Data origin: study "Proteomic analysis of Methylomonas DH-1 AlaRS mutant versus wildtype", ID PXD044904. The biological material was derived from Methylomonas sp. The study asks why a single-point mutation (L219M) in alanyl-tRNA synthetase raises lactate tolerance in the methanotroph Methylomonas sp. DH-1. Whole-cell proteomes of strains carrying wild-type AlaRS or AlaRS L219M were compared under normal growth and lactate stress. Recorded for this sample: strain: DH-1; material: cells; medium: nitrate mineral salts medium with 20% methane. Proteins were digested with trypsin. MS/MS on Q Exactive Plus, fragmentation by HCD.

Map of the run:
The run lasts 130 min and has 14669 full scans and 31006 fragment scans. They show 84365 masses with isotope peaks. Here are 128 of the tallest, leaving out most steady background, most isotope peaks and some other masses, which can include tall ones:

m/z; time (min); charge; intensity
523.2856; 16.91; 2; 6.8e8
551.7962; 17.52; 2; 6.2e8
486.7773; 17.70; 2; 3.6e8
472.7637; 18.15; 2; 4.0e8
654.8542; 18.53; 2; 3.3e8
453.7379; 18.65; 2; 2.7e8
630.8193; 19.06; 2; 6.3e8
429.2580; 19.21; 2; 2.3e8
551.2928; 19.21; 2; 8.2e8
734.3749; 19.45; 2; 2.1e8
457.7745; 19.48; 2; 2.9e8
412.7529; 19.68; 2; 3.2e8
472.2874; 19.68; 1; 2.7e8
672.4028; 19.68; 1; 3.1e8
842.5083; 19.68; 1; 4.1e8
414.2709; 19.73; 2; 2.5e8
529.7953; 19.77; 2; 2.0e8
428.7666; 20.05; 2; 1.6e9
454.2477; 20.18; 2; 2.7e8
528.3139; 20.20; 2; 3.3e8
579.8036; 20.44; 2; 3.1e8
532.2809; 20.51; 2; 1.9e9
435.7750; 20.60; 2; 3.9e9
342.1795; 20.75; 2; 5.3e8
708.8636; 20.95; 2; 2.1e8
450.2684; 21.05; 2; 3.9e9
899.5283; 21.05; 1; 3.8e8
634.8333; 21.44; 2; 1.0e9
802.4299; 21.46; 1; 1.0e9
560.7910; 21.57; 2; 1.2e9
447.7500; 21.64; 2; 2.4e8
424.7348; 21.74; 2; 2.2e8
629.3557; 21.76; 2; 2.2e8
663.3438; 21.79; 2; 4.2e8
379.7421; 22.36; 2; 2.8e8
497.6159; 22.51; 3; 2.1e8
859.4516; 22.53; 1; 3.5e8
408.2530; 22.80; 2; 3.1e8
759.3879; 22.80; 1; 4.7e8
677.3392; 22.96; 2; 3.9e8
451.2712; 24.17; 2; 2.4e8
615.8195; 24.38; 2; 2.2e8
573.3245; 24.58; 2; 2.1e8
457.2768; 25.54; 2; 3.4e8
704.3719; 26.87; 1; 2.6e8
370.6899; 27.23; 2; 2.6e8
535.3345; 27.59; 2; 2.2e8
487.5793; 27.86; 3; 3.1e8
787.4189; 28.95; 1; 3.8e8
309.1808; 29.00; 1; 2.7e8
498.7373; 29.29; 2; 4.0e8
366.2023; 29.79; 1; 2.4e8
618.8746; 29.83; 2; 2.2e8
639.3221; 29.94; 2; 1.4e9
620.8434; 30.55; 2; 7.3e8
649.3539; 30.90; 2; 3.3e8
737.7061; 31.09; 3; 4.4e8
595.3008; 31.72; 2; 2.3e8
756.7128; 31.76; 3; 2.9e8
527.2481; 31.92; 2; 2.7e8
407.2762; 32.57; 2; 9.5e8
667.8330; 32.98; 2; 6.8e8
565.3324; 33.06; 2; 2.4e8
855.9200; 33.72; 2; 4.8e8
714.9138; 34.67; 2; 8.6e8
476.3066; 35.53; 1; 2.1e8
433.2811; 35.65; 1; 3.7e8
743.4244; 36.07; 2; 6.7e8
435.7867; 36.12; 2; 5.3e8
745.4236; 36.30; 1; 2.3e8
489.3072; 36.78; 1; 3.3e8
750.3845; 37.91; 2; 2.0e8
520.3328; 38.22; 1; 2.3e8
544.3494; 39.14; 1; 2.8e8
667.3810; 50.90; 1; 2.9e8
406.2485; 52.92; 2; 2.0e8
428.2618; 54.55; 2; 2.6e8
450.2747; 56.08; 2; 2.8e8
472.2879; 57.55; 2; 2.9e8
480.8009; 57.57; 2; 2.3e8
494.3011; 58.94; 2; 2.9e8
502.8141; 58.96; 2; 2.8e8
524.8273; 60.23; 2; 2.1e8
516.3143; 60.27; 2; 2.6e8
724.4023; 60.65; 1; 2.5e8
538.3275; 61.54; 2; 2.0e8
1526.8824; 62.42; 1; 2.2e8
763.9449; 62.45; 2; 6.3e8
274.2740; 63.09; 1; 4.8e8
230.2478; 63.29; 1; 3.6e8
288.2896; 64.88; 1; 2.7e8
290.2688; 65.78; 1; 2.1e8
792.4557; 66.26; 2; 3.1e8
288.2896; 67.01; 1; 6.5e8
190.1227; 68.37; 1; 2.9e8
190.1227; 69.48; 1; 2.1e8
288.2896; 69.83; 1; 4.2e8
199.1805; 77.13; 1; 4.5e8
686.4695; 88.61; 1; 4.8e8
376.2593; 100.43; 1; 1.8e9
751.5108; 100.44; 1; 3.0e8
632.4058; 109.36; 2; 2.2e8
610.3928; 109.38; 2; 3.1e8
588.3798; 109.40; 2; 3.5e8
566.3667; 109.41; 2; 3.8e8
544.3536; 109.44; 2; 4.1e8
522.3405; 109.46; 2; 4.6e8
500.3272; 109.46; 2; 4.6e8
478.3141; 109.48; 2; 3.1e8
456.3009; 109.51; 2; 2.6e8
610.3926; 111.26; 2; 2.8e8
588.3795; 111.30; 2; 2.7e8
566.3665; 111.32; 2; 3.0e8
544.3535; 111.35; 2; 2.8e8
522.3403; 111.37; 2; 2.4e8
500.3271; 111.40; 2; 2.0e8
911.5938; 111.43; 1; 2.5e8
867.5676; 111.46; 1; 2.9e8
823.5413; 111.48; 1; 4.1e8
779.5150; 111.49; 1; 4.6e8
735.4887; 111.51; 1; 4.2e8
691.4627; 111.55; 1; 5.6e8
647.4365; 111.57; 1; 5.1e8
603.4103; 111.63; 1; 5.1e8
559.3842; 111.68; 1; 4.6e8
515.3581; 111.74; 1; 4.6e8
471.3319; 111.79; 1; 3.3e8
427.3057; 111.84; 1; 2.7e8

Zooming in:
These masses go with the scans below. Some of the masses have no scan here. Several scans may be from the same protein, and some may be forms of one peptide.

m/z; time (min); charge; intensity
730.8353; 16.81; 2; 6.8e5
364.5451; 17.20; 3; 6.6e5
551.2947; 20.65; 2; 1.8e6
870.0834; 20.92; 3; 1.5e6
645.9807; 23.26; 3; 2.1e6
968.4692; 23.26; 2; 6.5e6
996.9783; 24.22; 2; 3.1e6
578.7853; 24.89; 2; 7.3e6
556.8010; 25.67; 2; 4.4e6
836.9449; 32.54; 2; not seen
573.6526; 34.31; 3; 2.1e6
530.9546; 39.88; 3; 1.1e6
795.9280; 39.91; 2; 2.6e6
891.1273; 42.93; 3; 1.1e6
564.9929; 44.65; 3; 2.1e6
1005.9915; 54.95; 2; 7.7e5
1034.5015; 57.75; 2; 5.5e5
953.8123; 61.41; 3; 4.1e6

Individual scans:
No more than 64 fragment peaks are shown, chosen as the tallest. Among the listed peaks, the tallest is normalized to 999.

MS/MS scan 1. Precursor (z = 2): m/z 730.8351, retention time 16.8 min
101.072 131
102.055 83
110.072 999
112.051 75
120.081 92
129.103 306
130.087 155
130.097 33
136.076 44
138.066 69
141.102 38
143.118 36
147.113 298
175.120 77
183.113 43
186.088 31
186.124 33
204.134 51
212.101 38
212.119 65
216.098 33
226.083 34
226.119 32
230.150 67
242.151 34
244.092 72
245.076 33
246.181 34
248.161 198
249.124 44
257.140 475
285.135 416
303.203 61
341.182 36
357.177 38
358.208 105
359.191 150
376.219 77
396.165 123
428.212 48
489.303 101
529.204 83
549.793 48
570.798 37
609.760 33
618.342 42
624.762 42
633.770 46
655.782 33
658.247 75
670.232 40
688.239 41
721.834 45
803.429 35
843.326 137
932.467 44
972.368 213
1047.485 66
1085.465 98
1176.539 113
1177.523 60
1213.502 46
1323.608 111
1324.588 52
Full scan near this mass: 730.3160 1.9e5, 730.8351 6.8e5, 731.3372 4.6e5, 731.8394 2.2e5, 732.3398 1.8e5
Ion assignments: 147.113 (y1 +K) | 248.161 (y2 +T) | 376.219 (y3 +Q) | 489.303 (y4 +L) | 618.342 (y5 +E) | 803.429 (y7 +AN) | 932.467 (y8 +E) | 1176.539 (y10 +ED) | 1323.608 (y11 +F) | 285.135 (b2 +HF) | 529.204 (b4 +ED) | 658.247 (b5 +E) | 843.326 (b7 +AN) | 972.368 (b8 +E) | 1213.502 (b10 +LQ) | 129.103 (y1-H2O) | 130.087 (y1-NH3) | 230.150 (y2-H2O) | 358.208 (y3-H2O) | 359.191 (y3-NH3) | 396.165 (b3-H2O) | 257.140 (a2) | 721.834 (parent-H2O++) | 186.088 (internal AN) | 216.098 (internal NE-CO) | 226.083 (internal NE-H2O) | 242.151 (internal LQ) | 244.092 (internal NE) | 245.076 (internal ED) | 357.177 (internal NEL) | 428.212 (internal ANEL) | 101.072 (Q immonium) | 102.055 (E immonium) | 110.072 (H immonium) | 120.081 (F immonium)
Sequence: HFEDEANELQTK
Chance of being right: 99%

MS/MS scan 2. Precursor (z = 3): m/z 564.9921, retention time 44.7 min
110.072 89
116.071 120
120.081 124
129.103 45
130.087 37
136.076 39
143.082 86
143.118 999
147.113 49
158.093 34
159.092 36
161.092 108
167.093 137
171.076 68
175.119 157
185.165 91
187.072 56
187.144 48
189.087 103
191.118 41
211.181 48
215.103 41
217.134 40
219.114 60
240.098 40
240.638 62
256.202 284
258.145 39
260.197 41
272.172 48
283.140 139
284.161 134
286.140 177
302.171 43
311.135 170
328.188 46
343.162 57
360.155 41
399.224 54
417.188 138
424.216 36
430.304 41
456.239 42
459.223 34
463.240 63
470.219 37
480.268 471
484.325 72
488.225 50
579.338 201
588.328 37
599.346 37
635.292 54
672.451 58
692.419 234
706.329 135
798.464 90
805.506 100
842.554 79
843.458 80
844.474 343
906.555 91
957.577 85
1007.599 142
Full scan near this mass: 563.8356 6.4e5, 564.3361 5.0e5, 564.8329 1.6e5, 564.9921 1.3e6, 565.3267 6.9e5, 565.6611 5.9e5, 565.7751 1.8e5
Ion assignments: 175.119 (y1 +R) | 480.268 (y4 +PAH) | 240.638 (y4++) | 579.338 (y5 +V) | 692.419 (y6 +L) | 805.506 (y7 +L) | 906.555 (y8 +T) | 1007.599 (y9 +T) | 189.087 (b2 +ST) | 302.171 (b3 +L) | 158.093 (y1-NH3) | 463.240 (y4-NH3) | 171.076 (b2-H2O) | 284.161 (b3-H2O) | 161.092 (a2) | 286.140 (internal VDA) | 328.188 (internal LVD) | 399.224 (internal LVDA) | 110.072 (H immonium)
Sequence: STLVDAVTTLLVPAHR
Chance of being right: 99%

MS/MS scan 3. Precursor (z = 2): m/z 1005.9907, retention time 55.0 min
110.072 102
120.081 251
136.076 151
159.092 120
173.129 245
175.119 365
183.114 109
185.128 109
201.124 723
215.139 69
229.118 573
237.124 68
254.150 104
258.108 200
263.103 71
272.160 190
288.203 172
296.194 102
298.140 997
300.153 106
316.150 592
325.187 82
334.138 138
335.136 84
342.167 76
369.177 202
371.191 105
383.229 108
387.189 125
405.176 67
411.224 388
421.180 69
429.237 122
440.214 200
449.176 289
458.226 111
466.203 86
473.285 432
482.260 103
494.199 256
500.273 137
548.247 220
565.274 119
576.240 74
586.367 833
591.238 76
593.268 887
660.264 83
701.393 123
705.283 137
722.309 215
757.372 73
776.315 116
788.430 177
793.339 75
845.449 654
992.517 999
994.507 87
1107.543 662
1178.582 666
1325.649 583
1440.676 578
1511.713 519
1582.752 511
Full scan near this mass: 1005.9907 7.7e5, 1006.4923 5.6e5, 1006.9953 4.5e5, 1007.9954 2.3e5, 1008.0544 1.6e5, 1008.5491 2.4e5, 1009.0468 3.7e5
Ion assignments: 175.119 (y1 +R) | 288.203 (y2 +L) | 473.285 (y4 +GQ) | 586.367 (y5 +I) | 701.393 (y6 +D) | 788.430 (y7 +S) | 845.449 (y8 +G) | 992.517 (y9 +F) | 1107.543 (y10 +D) | 1178.582 (y11 +A) | 1325.649 (y12 +F) | 1440.676 (y13 +D) | 1511.713 (y14 +A) | 1582.752 (y15 +A) | 229.118 (b2 +DL) | 316.150 (b3 +S) | 429.237 (b4 +I) | 500.273 (b5 +A) | 298.140 (b3-H2O) | 411.224 (b4-H2O) | 482.260 (b5-H2O) | 201.124 (a2) | 185.128 (internal IA) | 254.150 (internal SIA-H2O) | 258.108 (internal AAD) | 263.103 (internal DF) | 272.160 (internal SIA) | 334.138 (internal ADF) | 371.191 (internal IAAD) | 405.176 (internal AADF) | 120.081 (F immonium)
Sequence: DLSIAADFADFGSDIGQLR
Chance of being right: 99%

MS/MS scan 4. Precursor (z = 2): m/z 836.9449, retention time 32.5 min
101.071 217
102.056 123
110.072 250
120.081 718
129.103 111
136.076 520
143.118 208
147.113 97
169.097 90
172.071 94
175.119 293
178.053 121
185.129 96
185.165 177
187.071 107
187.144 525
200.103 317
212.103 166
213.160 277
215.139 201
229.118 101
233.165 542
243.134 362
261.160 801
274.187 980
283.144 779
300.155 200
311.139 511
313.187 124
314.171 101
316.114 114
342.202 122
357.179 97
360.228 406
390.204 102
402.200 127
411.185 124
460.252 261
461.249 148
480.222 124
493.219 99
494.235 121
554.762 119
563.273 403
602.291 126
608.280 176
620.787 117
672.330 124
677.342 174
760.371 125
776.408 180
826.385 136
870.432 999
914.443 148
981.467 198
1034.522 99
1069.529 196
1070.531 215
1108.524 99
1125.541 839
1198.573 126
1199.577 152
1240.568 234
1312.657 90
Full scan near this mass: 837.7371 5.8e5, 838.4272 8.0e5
Ion assignments: 175.119 (y1 +R) | 274.187 (y2 +V) | 460.252 (y4 +AD) | 672.330 (y6 +PD) | 870.432 (y8 +PT) | 1069.529 (y10 +AQ) | 1198.573 (y11 +E) | 261.160 (b2 +FI) | 360.228 (b3 +V) | 981.467 (y9-NH3) | 233.165 (a2) | 314.171 (internal LEA) | 342.202 (internal VLE) | 411.185 (internal PTPD) | 101.071 (Q immonium) | 102.056 (E immonium) | 120.081 (F immonium) | 1070.531 (y10 isotope) | 1199.577 (y11 isotope)
Sequence: FIVLEAQPTPDADVR at M+2
Chance of being right: 99%

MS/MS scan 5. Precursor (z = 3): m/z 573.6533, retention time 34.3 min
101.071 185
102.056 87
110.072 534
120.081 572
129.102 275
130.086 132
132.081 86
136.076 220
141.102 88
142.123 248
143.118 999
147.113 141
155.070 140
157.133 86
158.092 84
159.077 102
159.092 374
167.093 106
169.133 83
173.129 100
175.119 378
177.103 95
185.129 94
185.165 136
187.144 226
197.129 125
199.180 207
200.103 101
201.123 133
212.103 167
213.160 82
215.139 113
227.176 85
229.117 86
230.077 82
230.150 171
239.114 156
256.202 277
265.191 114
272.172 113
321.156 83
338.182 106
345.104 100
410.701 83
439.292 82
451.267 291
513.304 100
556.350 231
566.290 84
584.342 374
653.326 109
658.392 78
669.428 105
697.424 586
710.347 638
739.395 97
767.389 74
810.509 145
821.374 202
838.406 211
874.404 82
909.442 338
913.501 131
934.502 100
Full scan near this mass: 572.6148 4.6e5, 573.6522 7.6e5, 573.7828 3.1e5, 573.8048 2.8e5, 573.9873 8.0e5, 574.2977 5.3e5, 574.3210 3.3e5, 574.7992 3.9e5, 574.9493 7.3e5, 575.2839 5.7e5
Ion assignments: 175.119 (y1 +R) | 338.182 (y2 +Y) | 451.267 (y3 +L) | 566.290 (y4 +D) | 653.326 (y5 +S) | 710.347 (y6 +G) | 838.406 (y7 +Q) | 909.442 (y8 +A) | 513.304 (b5) | 584.342 (b6 +A) | 697.424 (b7 +L) | 810.509 (b8 +I) | 158.092 (y1-NH3) | 321.156 (y2-NH3) | 821.374 (y7-NH3) | 410.701 (y7-H2O++) | 556.350 (a6) | 669.428 (a7) | 101.071 (Q immonium) | 102.056 (E immonium) | 136.076 (Y immonium)
Sequence: KAELAALIAQGSDLYR
Chance of being right: 99%

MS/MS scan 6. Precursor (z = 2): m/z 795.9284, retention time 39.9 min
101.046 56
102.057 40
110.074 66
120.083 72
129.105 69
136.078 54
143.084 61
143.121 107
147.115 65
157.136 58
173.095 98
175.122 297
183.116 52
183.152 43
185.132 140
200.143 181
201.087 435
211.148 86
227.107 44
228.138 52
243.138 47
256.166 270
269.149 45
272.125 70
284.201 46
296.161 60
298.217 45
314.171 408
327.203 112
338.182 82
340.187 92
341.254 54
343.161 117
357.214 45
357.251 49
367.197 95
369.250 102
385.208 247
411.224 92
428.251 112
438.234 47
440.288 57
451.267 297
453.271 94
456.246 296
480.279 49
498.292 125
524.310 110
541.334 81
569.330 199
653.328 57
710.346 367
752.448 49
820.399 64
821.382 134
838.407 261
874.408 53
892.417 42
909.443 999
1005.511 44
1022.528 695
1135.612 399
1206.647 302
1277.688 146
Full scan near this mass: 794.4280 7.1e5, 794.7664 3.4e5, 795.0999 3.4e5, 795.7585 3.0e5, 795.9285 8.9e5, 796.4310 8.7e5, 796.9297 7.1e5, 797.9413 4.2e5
Against scan 5, the neutral mass is about 128.10 Da lighter. The peaks in common include that scan's y2, y3, y5, y6, y7 and y8. Shifted by that mass: scan 5's b5 to 385.208 (b4 here), b6 to 456.246 (b5 here), b7 to 569.330 (b6 here).
Ion assignments: 338.182 (y2 +YR) | 451.267 (y3 +L) | 653.328 (y5 +SD) | 710.346 (y6 +G) | 838.407 (y7 +Q) | 909.443 (y8 +A) | 1022.528 (y9 +I) | 1135.612 (y10 +L) | 1206.647 (y11 +A) | 1277.688 (y12 +A) | 201.087 (b2 +AE) | 314.171 (b3 +L) | 385.208 (b4 +A) | 456.246 (b5 +A) | 569.330 (b6 +L) | 820.399 (y7-H2O) | 821.382 (y7-NH3) | 892.417 (y8-NH3) | 296.161 (b3-H2O) | 367.197 (b4-H2O) | 438.234 (b5-H2O) | 357.214 (a4) | 428.251 (a5) | 541.334 (a6) | 256.166 (internal LAA) | 369.250 (internal LAAL) | 136.078 (Y immonium)
Sequence: AELAALIAQGSDLYR
Chance of being right: 99%

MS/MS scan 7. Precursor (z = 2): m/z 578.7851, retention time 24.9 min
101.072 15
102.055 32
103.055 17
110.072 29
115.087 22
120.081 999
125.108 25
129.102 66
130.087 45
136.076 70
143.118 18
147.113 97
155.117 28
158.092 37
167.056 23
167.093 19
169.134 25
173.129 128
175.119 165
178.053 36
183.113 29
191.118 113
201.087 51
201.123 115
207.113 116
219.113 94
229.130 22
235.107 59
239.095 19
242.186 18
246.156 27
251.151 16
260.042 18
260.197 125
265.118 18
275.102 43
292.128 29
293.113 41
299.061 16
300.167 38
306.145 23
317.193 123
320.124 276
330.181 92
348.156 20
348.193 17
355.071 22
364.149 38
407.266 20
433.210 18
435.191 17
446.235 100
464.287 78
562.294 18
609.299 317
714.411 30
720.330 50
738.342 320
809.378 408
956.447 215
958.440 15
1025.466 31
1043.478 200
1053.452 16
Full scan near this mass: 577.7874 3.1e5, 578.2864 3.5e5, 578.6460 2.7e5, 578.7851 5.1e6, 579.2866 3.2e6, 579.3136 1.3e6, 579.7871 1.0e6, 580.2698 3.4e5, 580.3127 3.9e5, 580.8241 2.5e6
Ion assignments: 175.119 (y1 +R) | 246.156 (y2 +A) | 317.193 (y3 +A) | 446.235 (y4 +E) | 609.299 (y5 +Y) | 738.342 (y6 +E) | 809.378 (y7 +A) | 956.447 (y8 +F) | 1043.478 (y9 +S) | 201.123 (b2 +LS) | 348.193 (b3 +F) | 158.092 (y1-NH3) | 229.130 (y2-NH3) | 300.167 (y3-NH3) | 720.330 (y6-H2O) | 1025.466 (y9-H2O) | 183.113 (b2-H2O) | 330.181 (b3-H2O) | 173.129 (a2) | 191.118 (internal FA-CO) | 201.087 (internal AE) | 207.113 (internal SF-CO) | 219.113 (internal FA) | 235.107 (internal SF) | 265.118 (internal EY-CO) | 275.102 (internal EY-H2O) | 293.113 (internal EY) | 306.145 (internal SFA) | 348.156 (internal FAE) | 364.149 (internal AEY) | 102.055 (E immonium) | 120.081 (F immonium) | 136.076 (Y immonium)
Sequence: LSFAEYEAAR
Chance of being right: 99%

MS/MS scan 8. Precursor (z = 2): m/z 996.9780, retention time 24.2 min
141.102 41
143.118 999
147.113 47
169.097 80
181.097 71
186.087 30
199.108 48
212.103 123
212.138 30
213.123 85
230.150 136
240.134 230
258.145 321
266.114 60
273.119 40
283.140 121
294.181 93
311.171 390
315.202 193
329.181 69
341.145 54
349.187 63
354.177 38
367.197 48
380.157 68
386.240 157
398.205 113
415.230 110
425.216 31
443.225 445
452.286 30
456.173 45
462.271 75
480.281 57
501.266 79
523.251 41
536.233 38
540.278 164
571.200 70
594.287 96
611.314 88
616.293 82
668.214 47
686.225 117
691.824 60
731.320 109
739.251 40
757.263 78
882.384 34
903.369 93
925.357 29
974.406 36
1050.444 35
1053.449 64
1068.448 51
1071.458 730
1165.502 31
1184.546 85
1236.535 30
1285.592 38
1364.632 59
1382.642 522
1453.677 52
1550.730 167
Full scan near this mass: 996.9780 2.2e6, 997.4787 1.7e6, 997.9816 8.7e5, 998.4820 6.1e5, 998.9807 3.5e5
Ion assignments: 147.113 (y1 +K) | 315.202 (y3 +PA) | 386.240 (y4 +A) | 501.266 (y5 +D) | 616.293 (y6 +D) | 731.320 (y7 +D) | 903.369 (y9 +GD) | 974.406 (y10 +A) | 1071.458 (y11 +P) | 536.233 (y11++) | 1184.546 (y12 +L) | 1285.592 (y13 +T) | 1382.642 (y14 +P) | 691.824 (y14++) | 1453.677 (y15 +A) | 1550.730 (y16 +P) | 258.145 (b2 +(cam)-IS) | 329.181 (b3 +A) | 443.225 (b4 +N) | 540.278 (b5 +P) | 611.314 (b6 +A) | 1053.449 (y11-H2O) | 1364.632 (y14-H2O) | 240.134 (b2-H2O) | 311.171 (b3-H2O) | 425.216 (b4-H2O) | 523.251 (b5-NH3) | 594.287 (b6-NH3) | 143.118 (a1) | 230.150 (a2) | 415.230 (a4) | 141.102 (internal PA-CO) | 169.097 (internal PA) | 181.097 (internal PT-H2O) | 186.087 (internal AN) | 199.108 (internal PT) | 212.103 (internal NP) | 273.119 (internal SAN) | 283.140 (internal ANP) | 341.145 (internal PAGD) | 354.177 (internal ANPA) | 367.197 (internal PAPT) | 456.173 (internal PAGDD) | 480.281 (internal PAPTL) | 571.200 (internal PAGDDD)
Sequence: (cam)-ISANPAPTLPAGDDDDAPAK
Chance of being right: 70%

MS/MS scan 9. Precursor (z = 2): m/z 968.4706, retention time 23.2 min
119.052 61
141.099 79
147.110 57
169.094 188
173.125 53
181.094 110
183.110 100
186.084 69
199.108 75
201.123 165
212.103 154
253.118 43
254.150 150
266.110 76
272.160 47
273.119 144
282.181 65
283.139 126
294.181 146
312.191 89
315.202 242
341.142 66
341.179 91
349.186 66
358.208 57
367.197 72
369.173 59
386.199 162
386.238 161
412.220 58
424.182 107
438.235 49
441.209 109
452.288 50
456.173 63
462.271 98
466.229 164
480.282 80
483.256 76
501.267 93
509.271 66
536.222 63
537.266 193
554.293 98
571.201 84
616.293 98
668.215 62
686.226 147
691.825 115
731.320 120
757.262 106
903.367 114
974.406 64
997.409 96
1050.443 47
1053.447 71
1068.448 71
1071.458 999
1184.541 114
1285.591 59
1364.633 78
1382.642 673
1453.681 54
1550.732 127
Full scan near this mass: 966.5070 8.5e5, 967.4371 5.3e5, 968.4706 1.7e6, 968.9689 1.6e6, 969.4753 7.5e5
Ion assignments: 147.110 (y1 +K) | 315.202 (y3 +PA) | 386.238 (y4 +A) | 501.267 (y5 +D) | 616.293 (y6 +D) | 731.320 (y7 +D) | 903.367 (y9 +GD) | 974.406 (y10 +A) | 1071.458 (y11 +P) | 1184.541 (y12 +L) | 1285.591 (y13 +T) | 1382.642 (y14 +P) | 691.825 (y14++) | 1453.681 (y15 +A) | 1550.732 (y16 +P) | 201.123 (b2 +IS) | 272.160 (b3 +A) | 386.199 (b4 +N) | 483.256 (b5 +P) | 554.293 (b6 +A) | 1053.447 (y11-H2O) | 1364.633 (y14-H2O) | 183.110 (b2-H2O) | 254.150 (b3-H2O) | 369.173 (b4-NH3) | 466.229 (b5-NH3) | 537.266 (b6-NH3) | 173.125 (a2) | 358.208 (a4) | 199.108 (internal PT) | 212.103 (internal NP) | 273.119 (internal SAN) | 282.181 (internal LPA) | 283.139 (internal ANP) | 294.181 (internal PTL-H2O) | 312.191 (internal PTL) | 367.197 (internal PAPT) | 456.173 (internal PAGDD) | 480.282 (internal PAPTL) | 571.201 (internal PAGDDD)
Sequence: ISANPAPTLPAGDDDDAPAK
Chance of being right: 99%

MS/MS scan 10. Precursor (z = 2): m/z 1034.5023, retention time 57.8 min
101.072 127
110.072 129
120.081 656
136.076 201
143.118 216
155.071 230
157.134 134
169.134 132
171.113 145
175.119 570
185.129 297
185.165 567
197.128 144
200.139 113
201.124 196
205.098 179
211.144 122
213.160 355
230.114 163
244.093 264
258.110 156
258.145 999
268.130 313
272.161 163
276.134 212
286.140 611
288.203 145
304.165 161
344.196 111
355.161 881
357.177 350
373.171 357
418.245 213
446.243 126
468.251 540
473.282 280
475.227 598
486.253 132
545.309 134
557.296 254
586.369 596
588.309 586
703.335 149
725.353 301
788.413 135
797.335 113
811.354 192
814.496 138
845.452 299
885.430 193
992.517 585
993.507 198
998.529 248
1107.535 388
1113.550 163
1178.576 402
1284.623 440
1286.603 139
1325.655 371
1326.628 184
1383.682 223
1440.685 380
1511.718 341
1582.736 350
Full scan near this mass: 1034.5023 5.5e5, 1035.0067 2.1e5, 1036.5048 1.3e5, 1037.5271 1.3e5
Against scan 3, this peptide measures about 57.02 Da heavier. The peaks in common include that scan's y8, y9, y10, y11, y12, y13, y14 and y15. Moved by the same mass: scan 3's b2 to 286.140, b3 to 373.171, b4 to 486.253, b5 to 557.296.
Ion assignments: 175.119 (y1 +R) | 288.203 (y2 +L) | 473.282 (y4 +GQ) | 586.369 (y5 +I) | 788.413 (y7 +SD) | 845.452 (y8 +G) | 992.517 (y9 +F) | 1107.535 (y10 +D) | 1178.576 (y11 +A) | 1325.655 (y12 +F) | 1440.685 (y13 +D) | 1511.718 (y14 +A) | 1582.736 (y15 +A) | 286.140 (b2 +(cam)-DL) | 373.171 (b3 +S) | 486.253 (b4 +I) | 557.296 (b5 +A) | 268.130 (b2-H2O) | 355.161 (b3-H2O) | 468.251 (b4-H2O) | 725.353 (b7-H2O) | 258.145 (a2) | 143.118 (internal IG-CO) | 157.134 (internal IA-CO) | 171.113 (internal IG) | 185.129 (internal IA) | 201.124 (internal LS) | 205.098 (internal FG) | 258.110 (internal AAD) | 272.161 (internal SIA) | 101.072 (Q immonium) | 120.081 (F immonium)
Sequence: (cam)-DLSIAADFADFGSDIGQLR
Chance of being right: 65%
Alternative assignments: D(cam)LSIAADFADFGSDIGQLR (prob. 5%)
These differ only in where the modification sits.

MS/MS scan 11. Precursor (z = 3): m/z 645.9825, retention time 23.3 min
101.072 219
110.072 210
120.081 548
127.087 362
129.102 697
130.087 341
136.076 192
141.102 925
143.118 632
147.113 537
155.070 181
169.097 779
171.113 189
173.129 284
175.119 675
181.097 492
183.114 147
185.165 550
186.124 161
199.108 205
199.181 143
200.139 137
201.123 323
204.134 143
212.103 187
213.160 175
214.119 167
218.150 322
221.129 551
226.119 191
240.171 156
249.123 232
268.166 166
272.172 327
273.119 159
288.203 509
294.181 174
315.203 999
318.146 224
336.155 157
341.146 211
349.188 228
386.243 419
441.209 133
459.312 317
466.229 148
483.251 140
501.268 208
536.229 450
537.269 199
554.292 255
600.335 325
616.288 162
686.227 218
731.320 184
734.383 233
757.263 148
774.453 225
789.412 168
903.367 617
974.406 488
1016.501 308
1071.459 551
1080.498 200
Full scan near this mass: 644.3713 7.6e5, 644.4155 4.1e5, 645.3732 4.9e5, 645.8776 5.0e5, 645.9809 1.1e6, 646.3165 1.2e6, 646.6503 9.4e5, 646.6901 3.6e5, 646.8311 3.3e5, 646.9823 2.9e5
The same neutral mass as scan 9, at another charge and at about the same time. Recurring here: scan 9's y3, y4, y5, y6, y7, y9, y10 and y11.
Ion assignments: 147.113 (y1 +K) | 218.150 (y2 +A) | 315.203 (y3 +P) | 386.243 (y4 +A) | 501.268 (y5 +D) | 616.288 (y6 +D) | 731.320 (y7 +D) | 903.367 (y9 +GD) | 974.406 (y10 +A) | 1071.459 (y11 +P) | 536.229 (y11++) | 201.123 (b2 +IS) | 483.251 (b5 +ANP) | 554.292 (b6 +A) | 129.102 (y1-H2O) | 130.087 (y1-NH3) | 200.139 (y2-H2O) | 183.114 (b2-H2O) | 466.229 (b5-NH3) | 537.269 (b6-NH3) | 734.383 (b8-H2O) | 173.129 (a2) | 226.119 (internal PAG) | 273.119 (internal SAN) | 341.146 (internal PAGD)
Sequence: ISANPAPTLPAGDDDDAPAK
Chance of being right: 99%

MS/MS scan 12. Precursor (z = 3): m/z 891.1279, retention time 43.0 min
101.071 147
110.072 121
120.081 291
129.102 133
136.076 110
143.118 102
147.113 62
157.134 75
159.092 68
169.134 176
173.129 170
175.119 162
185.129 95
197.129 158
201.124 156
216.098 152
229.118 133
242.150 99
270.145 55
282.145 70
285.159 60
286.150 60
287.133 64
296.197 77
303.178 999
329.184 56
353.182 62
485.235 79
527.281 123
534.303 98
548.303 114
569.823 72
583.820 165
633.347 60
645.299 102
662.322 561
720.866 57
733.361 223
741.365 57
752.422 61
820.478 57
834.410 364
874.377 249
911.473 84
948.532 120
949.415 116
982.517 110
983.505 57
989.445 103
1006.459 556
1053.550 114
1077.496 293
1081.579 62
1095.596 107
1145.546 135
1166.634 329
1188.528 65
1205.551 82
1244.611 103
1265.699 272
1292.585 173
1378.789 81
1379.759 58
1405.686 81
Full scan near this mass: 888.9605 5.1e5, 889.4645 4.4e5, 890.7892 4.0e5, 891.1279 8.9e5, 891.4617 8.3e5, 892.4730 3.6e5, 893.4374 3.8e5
Ion assignments: nothing assigned
Sequence: no reliable match

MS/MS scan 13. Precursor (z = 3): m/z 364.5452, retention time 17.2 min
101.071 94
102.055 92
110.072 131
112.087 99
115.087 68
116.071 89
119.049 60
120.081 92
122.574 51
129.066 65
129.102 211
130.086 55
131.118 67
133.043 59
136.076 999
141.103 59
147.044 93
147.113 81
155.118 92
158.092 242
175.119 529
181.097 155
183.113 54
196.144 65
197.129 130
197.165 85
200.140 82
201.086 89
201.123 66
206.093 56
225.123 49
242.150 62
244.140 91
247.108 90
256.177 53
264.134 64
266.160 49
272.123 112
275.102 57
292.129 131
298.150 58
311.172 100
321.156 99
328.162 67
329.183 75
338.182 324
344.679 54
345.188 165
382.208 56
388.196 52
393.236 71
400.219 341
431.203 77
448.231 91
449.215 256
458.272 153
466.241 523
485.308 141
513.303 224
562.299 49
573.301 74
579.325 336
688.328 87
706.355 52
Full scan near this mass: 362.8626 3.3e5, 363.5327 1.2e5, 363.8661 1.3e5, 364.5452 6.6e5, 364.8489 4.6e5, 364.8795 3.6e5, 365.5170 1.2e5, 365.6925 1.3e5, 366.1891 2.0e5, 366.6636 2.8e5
Ion assignments: 175.119 (y1 +R) | 338.182 (y2 +Y) | 466.241 (y3 +Q) | 579.325 (y4 +L) | 200.140 (b2 +KA) | 329.183 (b3 +E) | 400.219 (b4 +A) | 513.303 (b5 +I) | 158.092 (y1-NH3) | 321.156 (y2-NH3) | 448.231 (y3-H2O) | 449.215 (y3-NH3) | 562.299 (y4-NH3) | 183.113 (b2-NH3) | 311.172 (b3-H2O) | 382.208 (b4-H2O) | 485.308 (a5) | 201.086 (internal AE) | 242.150 (internal LQ) | 264.134 (internal QY-CO) | 272.123 (internal AEA) | 292.129 (internal QY) | 101.071 (Q immonium) | 102.055 (E immonium) | 112.087 (R-NH3 immonium) | 136.076 (Y immonium)
Sequence: KAEAILQYR
Chance of being right: 99%

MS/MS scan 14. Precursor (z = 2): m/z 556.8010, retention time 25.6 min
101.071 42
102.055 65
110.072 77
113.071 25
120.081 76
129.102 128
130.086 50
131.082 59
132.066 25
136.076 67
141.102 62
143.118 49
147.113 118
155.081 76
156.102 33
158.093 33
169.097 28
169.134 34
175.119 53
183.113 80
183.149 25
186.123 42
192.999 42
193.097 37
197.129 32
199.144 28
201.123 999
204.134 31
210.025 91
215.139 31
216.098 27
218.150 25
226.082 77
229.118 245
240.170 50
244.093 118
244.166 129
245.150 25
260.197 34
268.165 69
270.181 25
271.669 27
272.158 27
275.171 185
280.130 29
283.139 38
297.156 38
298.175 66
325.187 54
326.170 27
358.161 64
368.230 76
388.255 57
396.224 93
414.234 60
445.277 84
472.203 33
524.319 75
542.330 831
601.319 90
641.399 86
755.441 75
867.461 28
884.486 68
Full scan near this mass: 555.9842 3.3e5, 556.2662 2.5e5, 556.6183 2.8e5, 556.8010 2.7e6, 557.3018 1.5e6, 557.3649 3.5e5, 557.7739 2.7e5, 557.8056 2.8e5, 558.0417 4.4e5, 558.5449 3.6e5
Ion assignments: 147.113 (y1 +K) | 218.150 (y2 +A) | 275.171 (y3 +G) | 388.255 (y4 +I) | 445.277 (y5 +G) | 542.330 (y6 +P) | 271.669 (y6++) | 641.399 (y7 +V) | 755.441 (y8 +N) | 884.486 (y9 +E) | 229.118 (b2 +DL) | 358.161 (b3 +E) | 472.203 (b4 +N) | 129.102 (y1-H2O) | 130.086 (y1-NH3) | 867.461 (y9-NH3) | 201.123 (a2) | 155.081 (internal PG) | 169.134 (internal VP-CO) | 197.129 (internal VP) | 216.098 (internal EN-CO) | 226.082 (internal EN-H2O) | 244.093 (internal EN) | 268.165 (internal PGI) | 325.187 (internal PGIG) | 396.224 (internal PGIGA) | 102.055 (E immonium)
Sequence: DLENVPGIGAK
Chance of being right: 99%

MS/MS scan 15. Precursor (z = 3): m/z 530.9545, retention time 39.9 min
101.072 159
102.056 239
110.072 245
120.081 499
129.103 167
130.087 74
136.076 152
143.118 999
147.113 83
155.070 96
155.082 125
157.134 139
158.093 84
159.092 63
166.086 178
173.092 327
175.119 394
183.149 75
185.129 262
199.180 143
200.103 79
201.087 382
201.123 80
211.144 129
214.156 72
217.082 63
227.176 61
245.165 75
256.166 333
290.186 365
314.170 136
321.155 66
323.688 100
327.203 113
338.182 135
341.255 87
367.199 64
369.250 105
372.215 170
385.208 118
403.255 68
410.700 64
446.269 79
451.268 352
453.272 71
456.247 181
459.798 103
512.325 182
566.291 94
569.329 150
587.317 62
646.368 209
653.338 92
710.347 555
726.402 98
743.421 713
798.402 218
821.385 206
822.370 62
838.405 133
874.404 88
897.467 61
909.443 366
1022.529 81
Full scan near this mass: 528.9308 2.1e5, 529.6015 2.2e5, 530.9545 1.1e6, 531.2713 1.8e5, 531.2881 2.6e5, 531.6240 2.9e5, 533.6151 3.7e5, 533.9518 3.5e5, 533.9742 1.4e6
The same neutral mass as scan 6, in a different charge state and at about the same time. The peaks in common include scan 6's b5, b6, y2, y3, y6, y7, y8 and y9.
Ion assignments: 175.119 (y1 +R) | 338.182 (y2 +Y) | 451.268 (y3 +L) | 566.291 (y4 +D) | 710.347 (y6 +GS) | 838.405 (y7 +Q) | 909.443 (y8 +A) | 1022.529 (y9 +I) | 201.087 (b2 +AE) | 314.170 (b3 +L) | 385.208 (b4 +A) | 456.247 (b5 +A) | 569.329 (b6 +L) | 158.093 (y1-NH3) | 321.155 (y2-NH3) | 821.385 (y7-NH3) | 410.700 (y7-H2O++) | 367.199 (b4-H2O) | 173.092 (a2) | 256.166 (internal LAA) | 369.250 (internal LAAL) | 101.072 (Q immonium) | 102.056 (E immonium) | 136.076 (Y immonium)
Sequence: AELAALIAQGSDLYR
Chance of being right: 99%

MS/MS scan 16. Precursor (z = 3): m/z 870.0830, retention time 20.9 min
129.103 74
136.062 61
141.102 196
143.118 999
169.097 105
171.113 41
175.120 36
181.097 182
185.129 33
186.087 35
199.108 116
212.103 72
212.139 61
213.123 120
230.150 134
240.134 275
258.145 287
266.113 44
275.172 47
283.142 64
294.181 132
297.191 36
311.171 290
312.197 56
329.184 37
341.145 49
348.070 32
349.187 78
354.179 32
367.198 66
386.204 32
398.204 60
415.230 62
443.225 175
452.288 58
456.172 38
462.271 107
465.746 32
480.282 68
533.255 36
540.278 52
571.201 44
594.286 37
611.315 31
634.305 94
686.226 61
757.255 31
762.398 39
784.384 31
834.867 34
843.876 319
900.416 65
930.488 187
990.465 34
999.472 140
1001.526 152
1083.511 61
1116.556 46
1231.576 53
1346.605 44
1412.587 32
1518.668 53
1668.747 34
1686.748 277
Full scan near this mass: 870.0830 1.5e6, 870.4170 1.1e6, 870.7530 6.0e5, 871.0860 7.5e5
Ion assignments: 275.172 (y2 +QK) | 533.255 (y4 +EE) | 634.305 (y5 +T) | 762.398 (y6 +K) | 930.488 (y8 +PA) | 465.746 (y8++) | 1001.526 (y9 +A) | 1116.556 (y10 +D) | 1231.576 (y11 +D) | 1346.605 (y12 +D) | 1518.668 (y14 +GD) | 1686.748 (y16 +PA) | 843.876 (y16++) | 900.416 (y17++ +L) | 999.472 (y19++ +PT) | 1083.511 (y21++ +PA) | 171.113 (b1 +(cam)-I) | 258.145 (b2 +S) | 329.184 (b3 +A) | 443.225 (b4 +N) | 540.278 (b5 +P) | 611.315 (b6 +A) | 129.103 (y1-H2O) | 386.204 (y3-H2O) | 1668.747 (y16-H2O) | 834.867 (y16-H2O++) | 990.465 (y19-H2O++) | 240.134 (b2-H2O) | 311.171 (b3-H2O) | 594.286 (b6-NH3) | 143.118 (a1) | 230.150 (a2) | 415.230 (a4) | 141.102 (internal PA-CO) | 169.097 (internal PA) | 181.097 (internal PT-H2O) | 186.087 (internal AN) | 199.108 (internal PT) | 212.103 (internal NP) | 283.142 (internal ANP) | 297.191 (internal PAK) | 341.145 (internal PAGD) | 354.179 (internal ANPA) | 367.198 (internal PAPT) | 456.172 (internal PAGDD) | 480.282 (internal PAPTL) | 571.201 (internal PAGDDD)
Sequence: (cam)-ISANPAPTLPAGDDDDAPAKTEEQK
Chance of being right: 90%

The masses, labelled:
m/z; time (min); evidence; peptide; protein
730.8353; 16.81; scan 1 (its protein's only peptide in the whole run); HFEDEANELQTK; Uncharacterized protein (A0AA91DC11) (rests on one peptide)
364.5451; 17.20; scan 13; KAEAILQYR; Competence protein ComEA (A0A177NFQ0)
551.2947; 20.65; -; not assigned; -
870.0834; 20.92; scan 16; (cam)-ISANPAPTLPAGDDDDAPAKTEEQK; Cytochrome C (A0A291IER8)
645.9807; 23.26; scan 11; ISANPAPTLPAGDDDDAPAK; Cytochrome C (A0A291IER8)
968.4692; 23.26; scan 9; ISANPAPTLPAGDDDDAPAK; Cytochrome C (A0A291IER8)
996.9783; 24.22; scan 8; (cam)-ISANPAPTLPAGDDDDAPAK (uncertain); Cytochrome C (A0A291IER8), if the peptide is right
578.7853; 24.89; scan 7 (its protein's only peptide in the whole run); LSFAEYEAAR; Lipoprotein (A0AA91I5T6) (rests on one peptide)
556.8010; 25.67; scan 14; DLENVPGIGAK; Competence protein ComEA (A0A177NFQ0)
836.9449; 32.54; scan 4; FIVLEAQPTPDADVR at M+2; ATP-dependent exonuclease SbcCD, C subunit-like protein (A0A177NBS2)
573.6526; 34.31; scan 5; KAELAALIAQGSDLYR; Cytochrome C (A0A291IER8)
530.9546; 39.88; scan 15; AELAALIAQGSDLYR; Cytochrome C (A0A291IER8)
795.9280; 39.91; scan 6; AELAALIAQGSDLYR; Cytochrome C (A0A291IER8)
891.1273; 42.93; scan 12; not assigned; -
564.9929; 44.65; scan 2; STLVDAVTTLLVPAHR; ATP-dependent exonuclease SbcCD, C subunit-like protein (A0A177NBS2)
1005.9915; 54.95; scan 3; DLSIAADFADFGSDIGQLR; ATP-dependent exonuclease SbcCD, C subunit-like protein (A0A177NBS2)
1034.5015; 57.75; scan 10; (cam)-DLSIAADFADFGSDIGQLR (uncertain); ATP-dependent exonuclease SbcCD, C subunit-like protein (A0A177NBS2), if the peptide is right
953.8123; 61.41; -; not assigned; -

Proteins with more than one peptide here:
- Scans 2, 3 and 4: 3 peptides of ATP-dependent exonuclease SbcCD, C subunit-like protein (A1507_15270, A0A177NBS2, Methylomonas koyamae). These scans cover residues 60-75, 162-180 and 913-927 of its 1125 residues. Scan 10 may belong here too.
- Scans 5, 6, 9, 11, 15 and 16: 4 peptides of Cytochrome C (A1356_09215, A0A291IER8, Methylomonas koyamae). These scans cover residues 104-144 of its 225 residues. Scan 8 may belong here too.
- Scans 13 and 14: 2 peptides of Competence protein ComEA (A1356_22080, A0A177NFQ0, Methylomonas koyamae). These scans cover residues 41-49 and 60-70 of its 103 residues.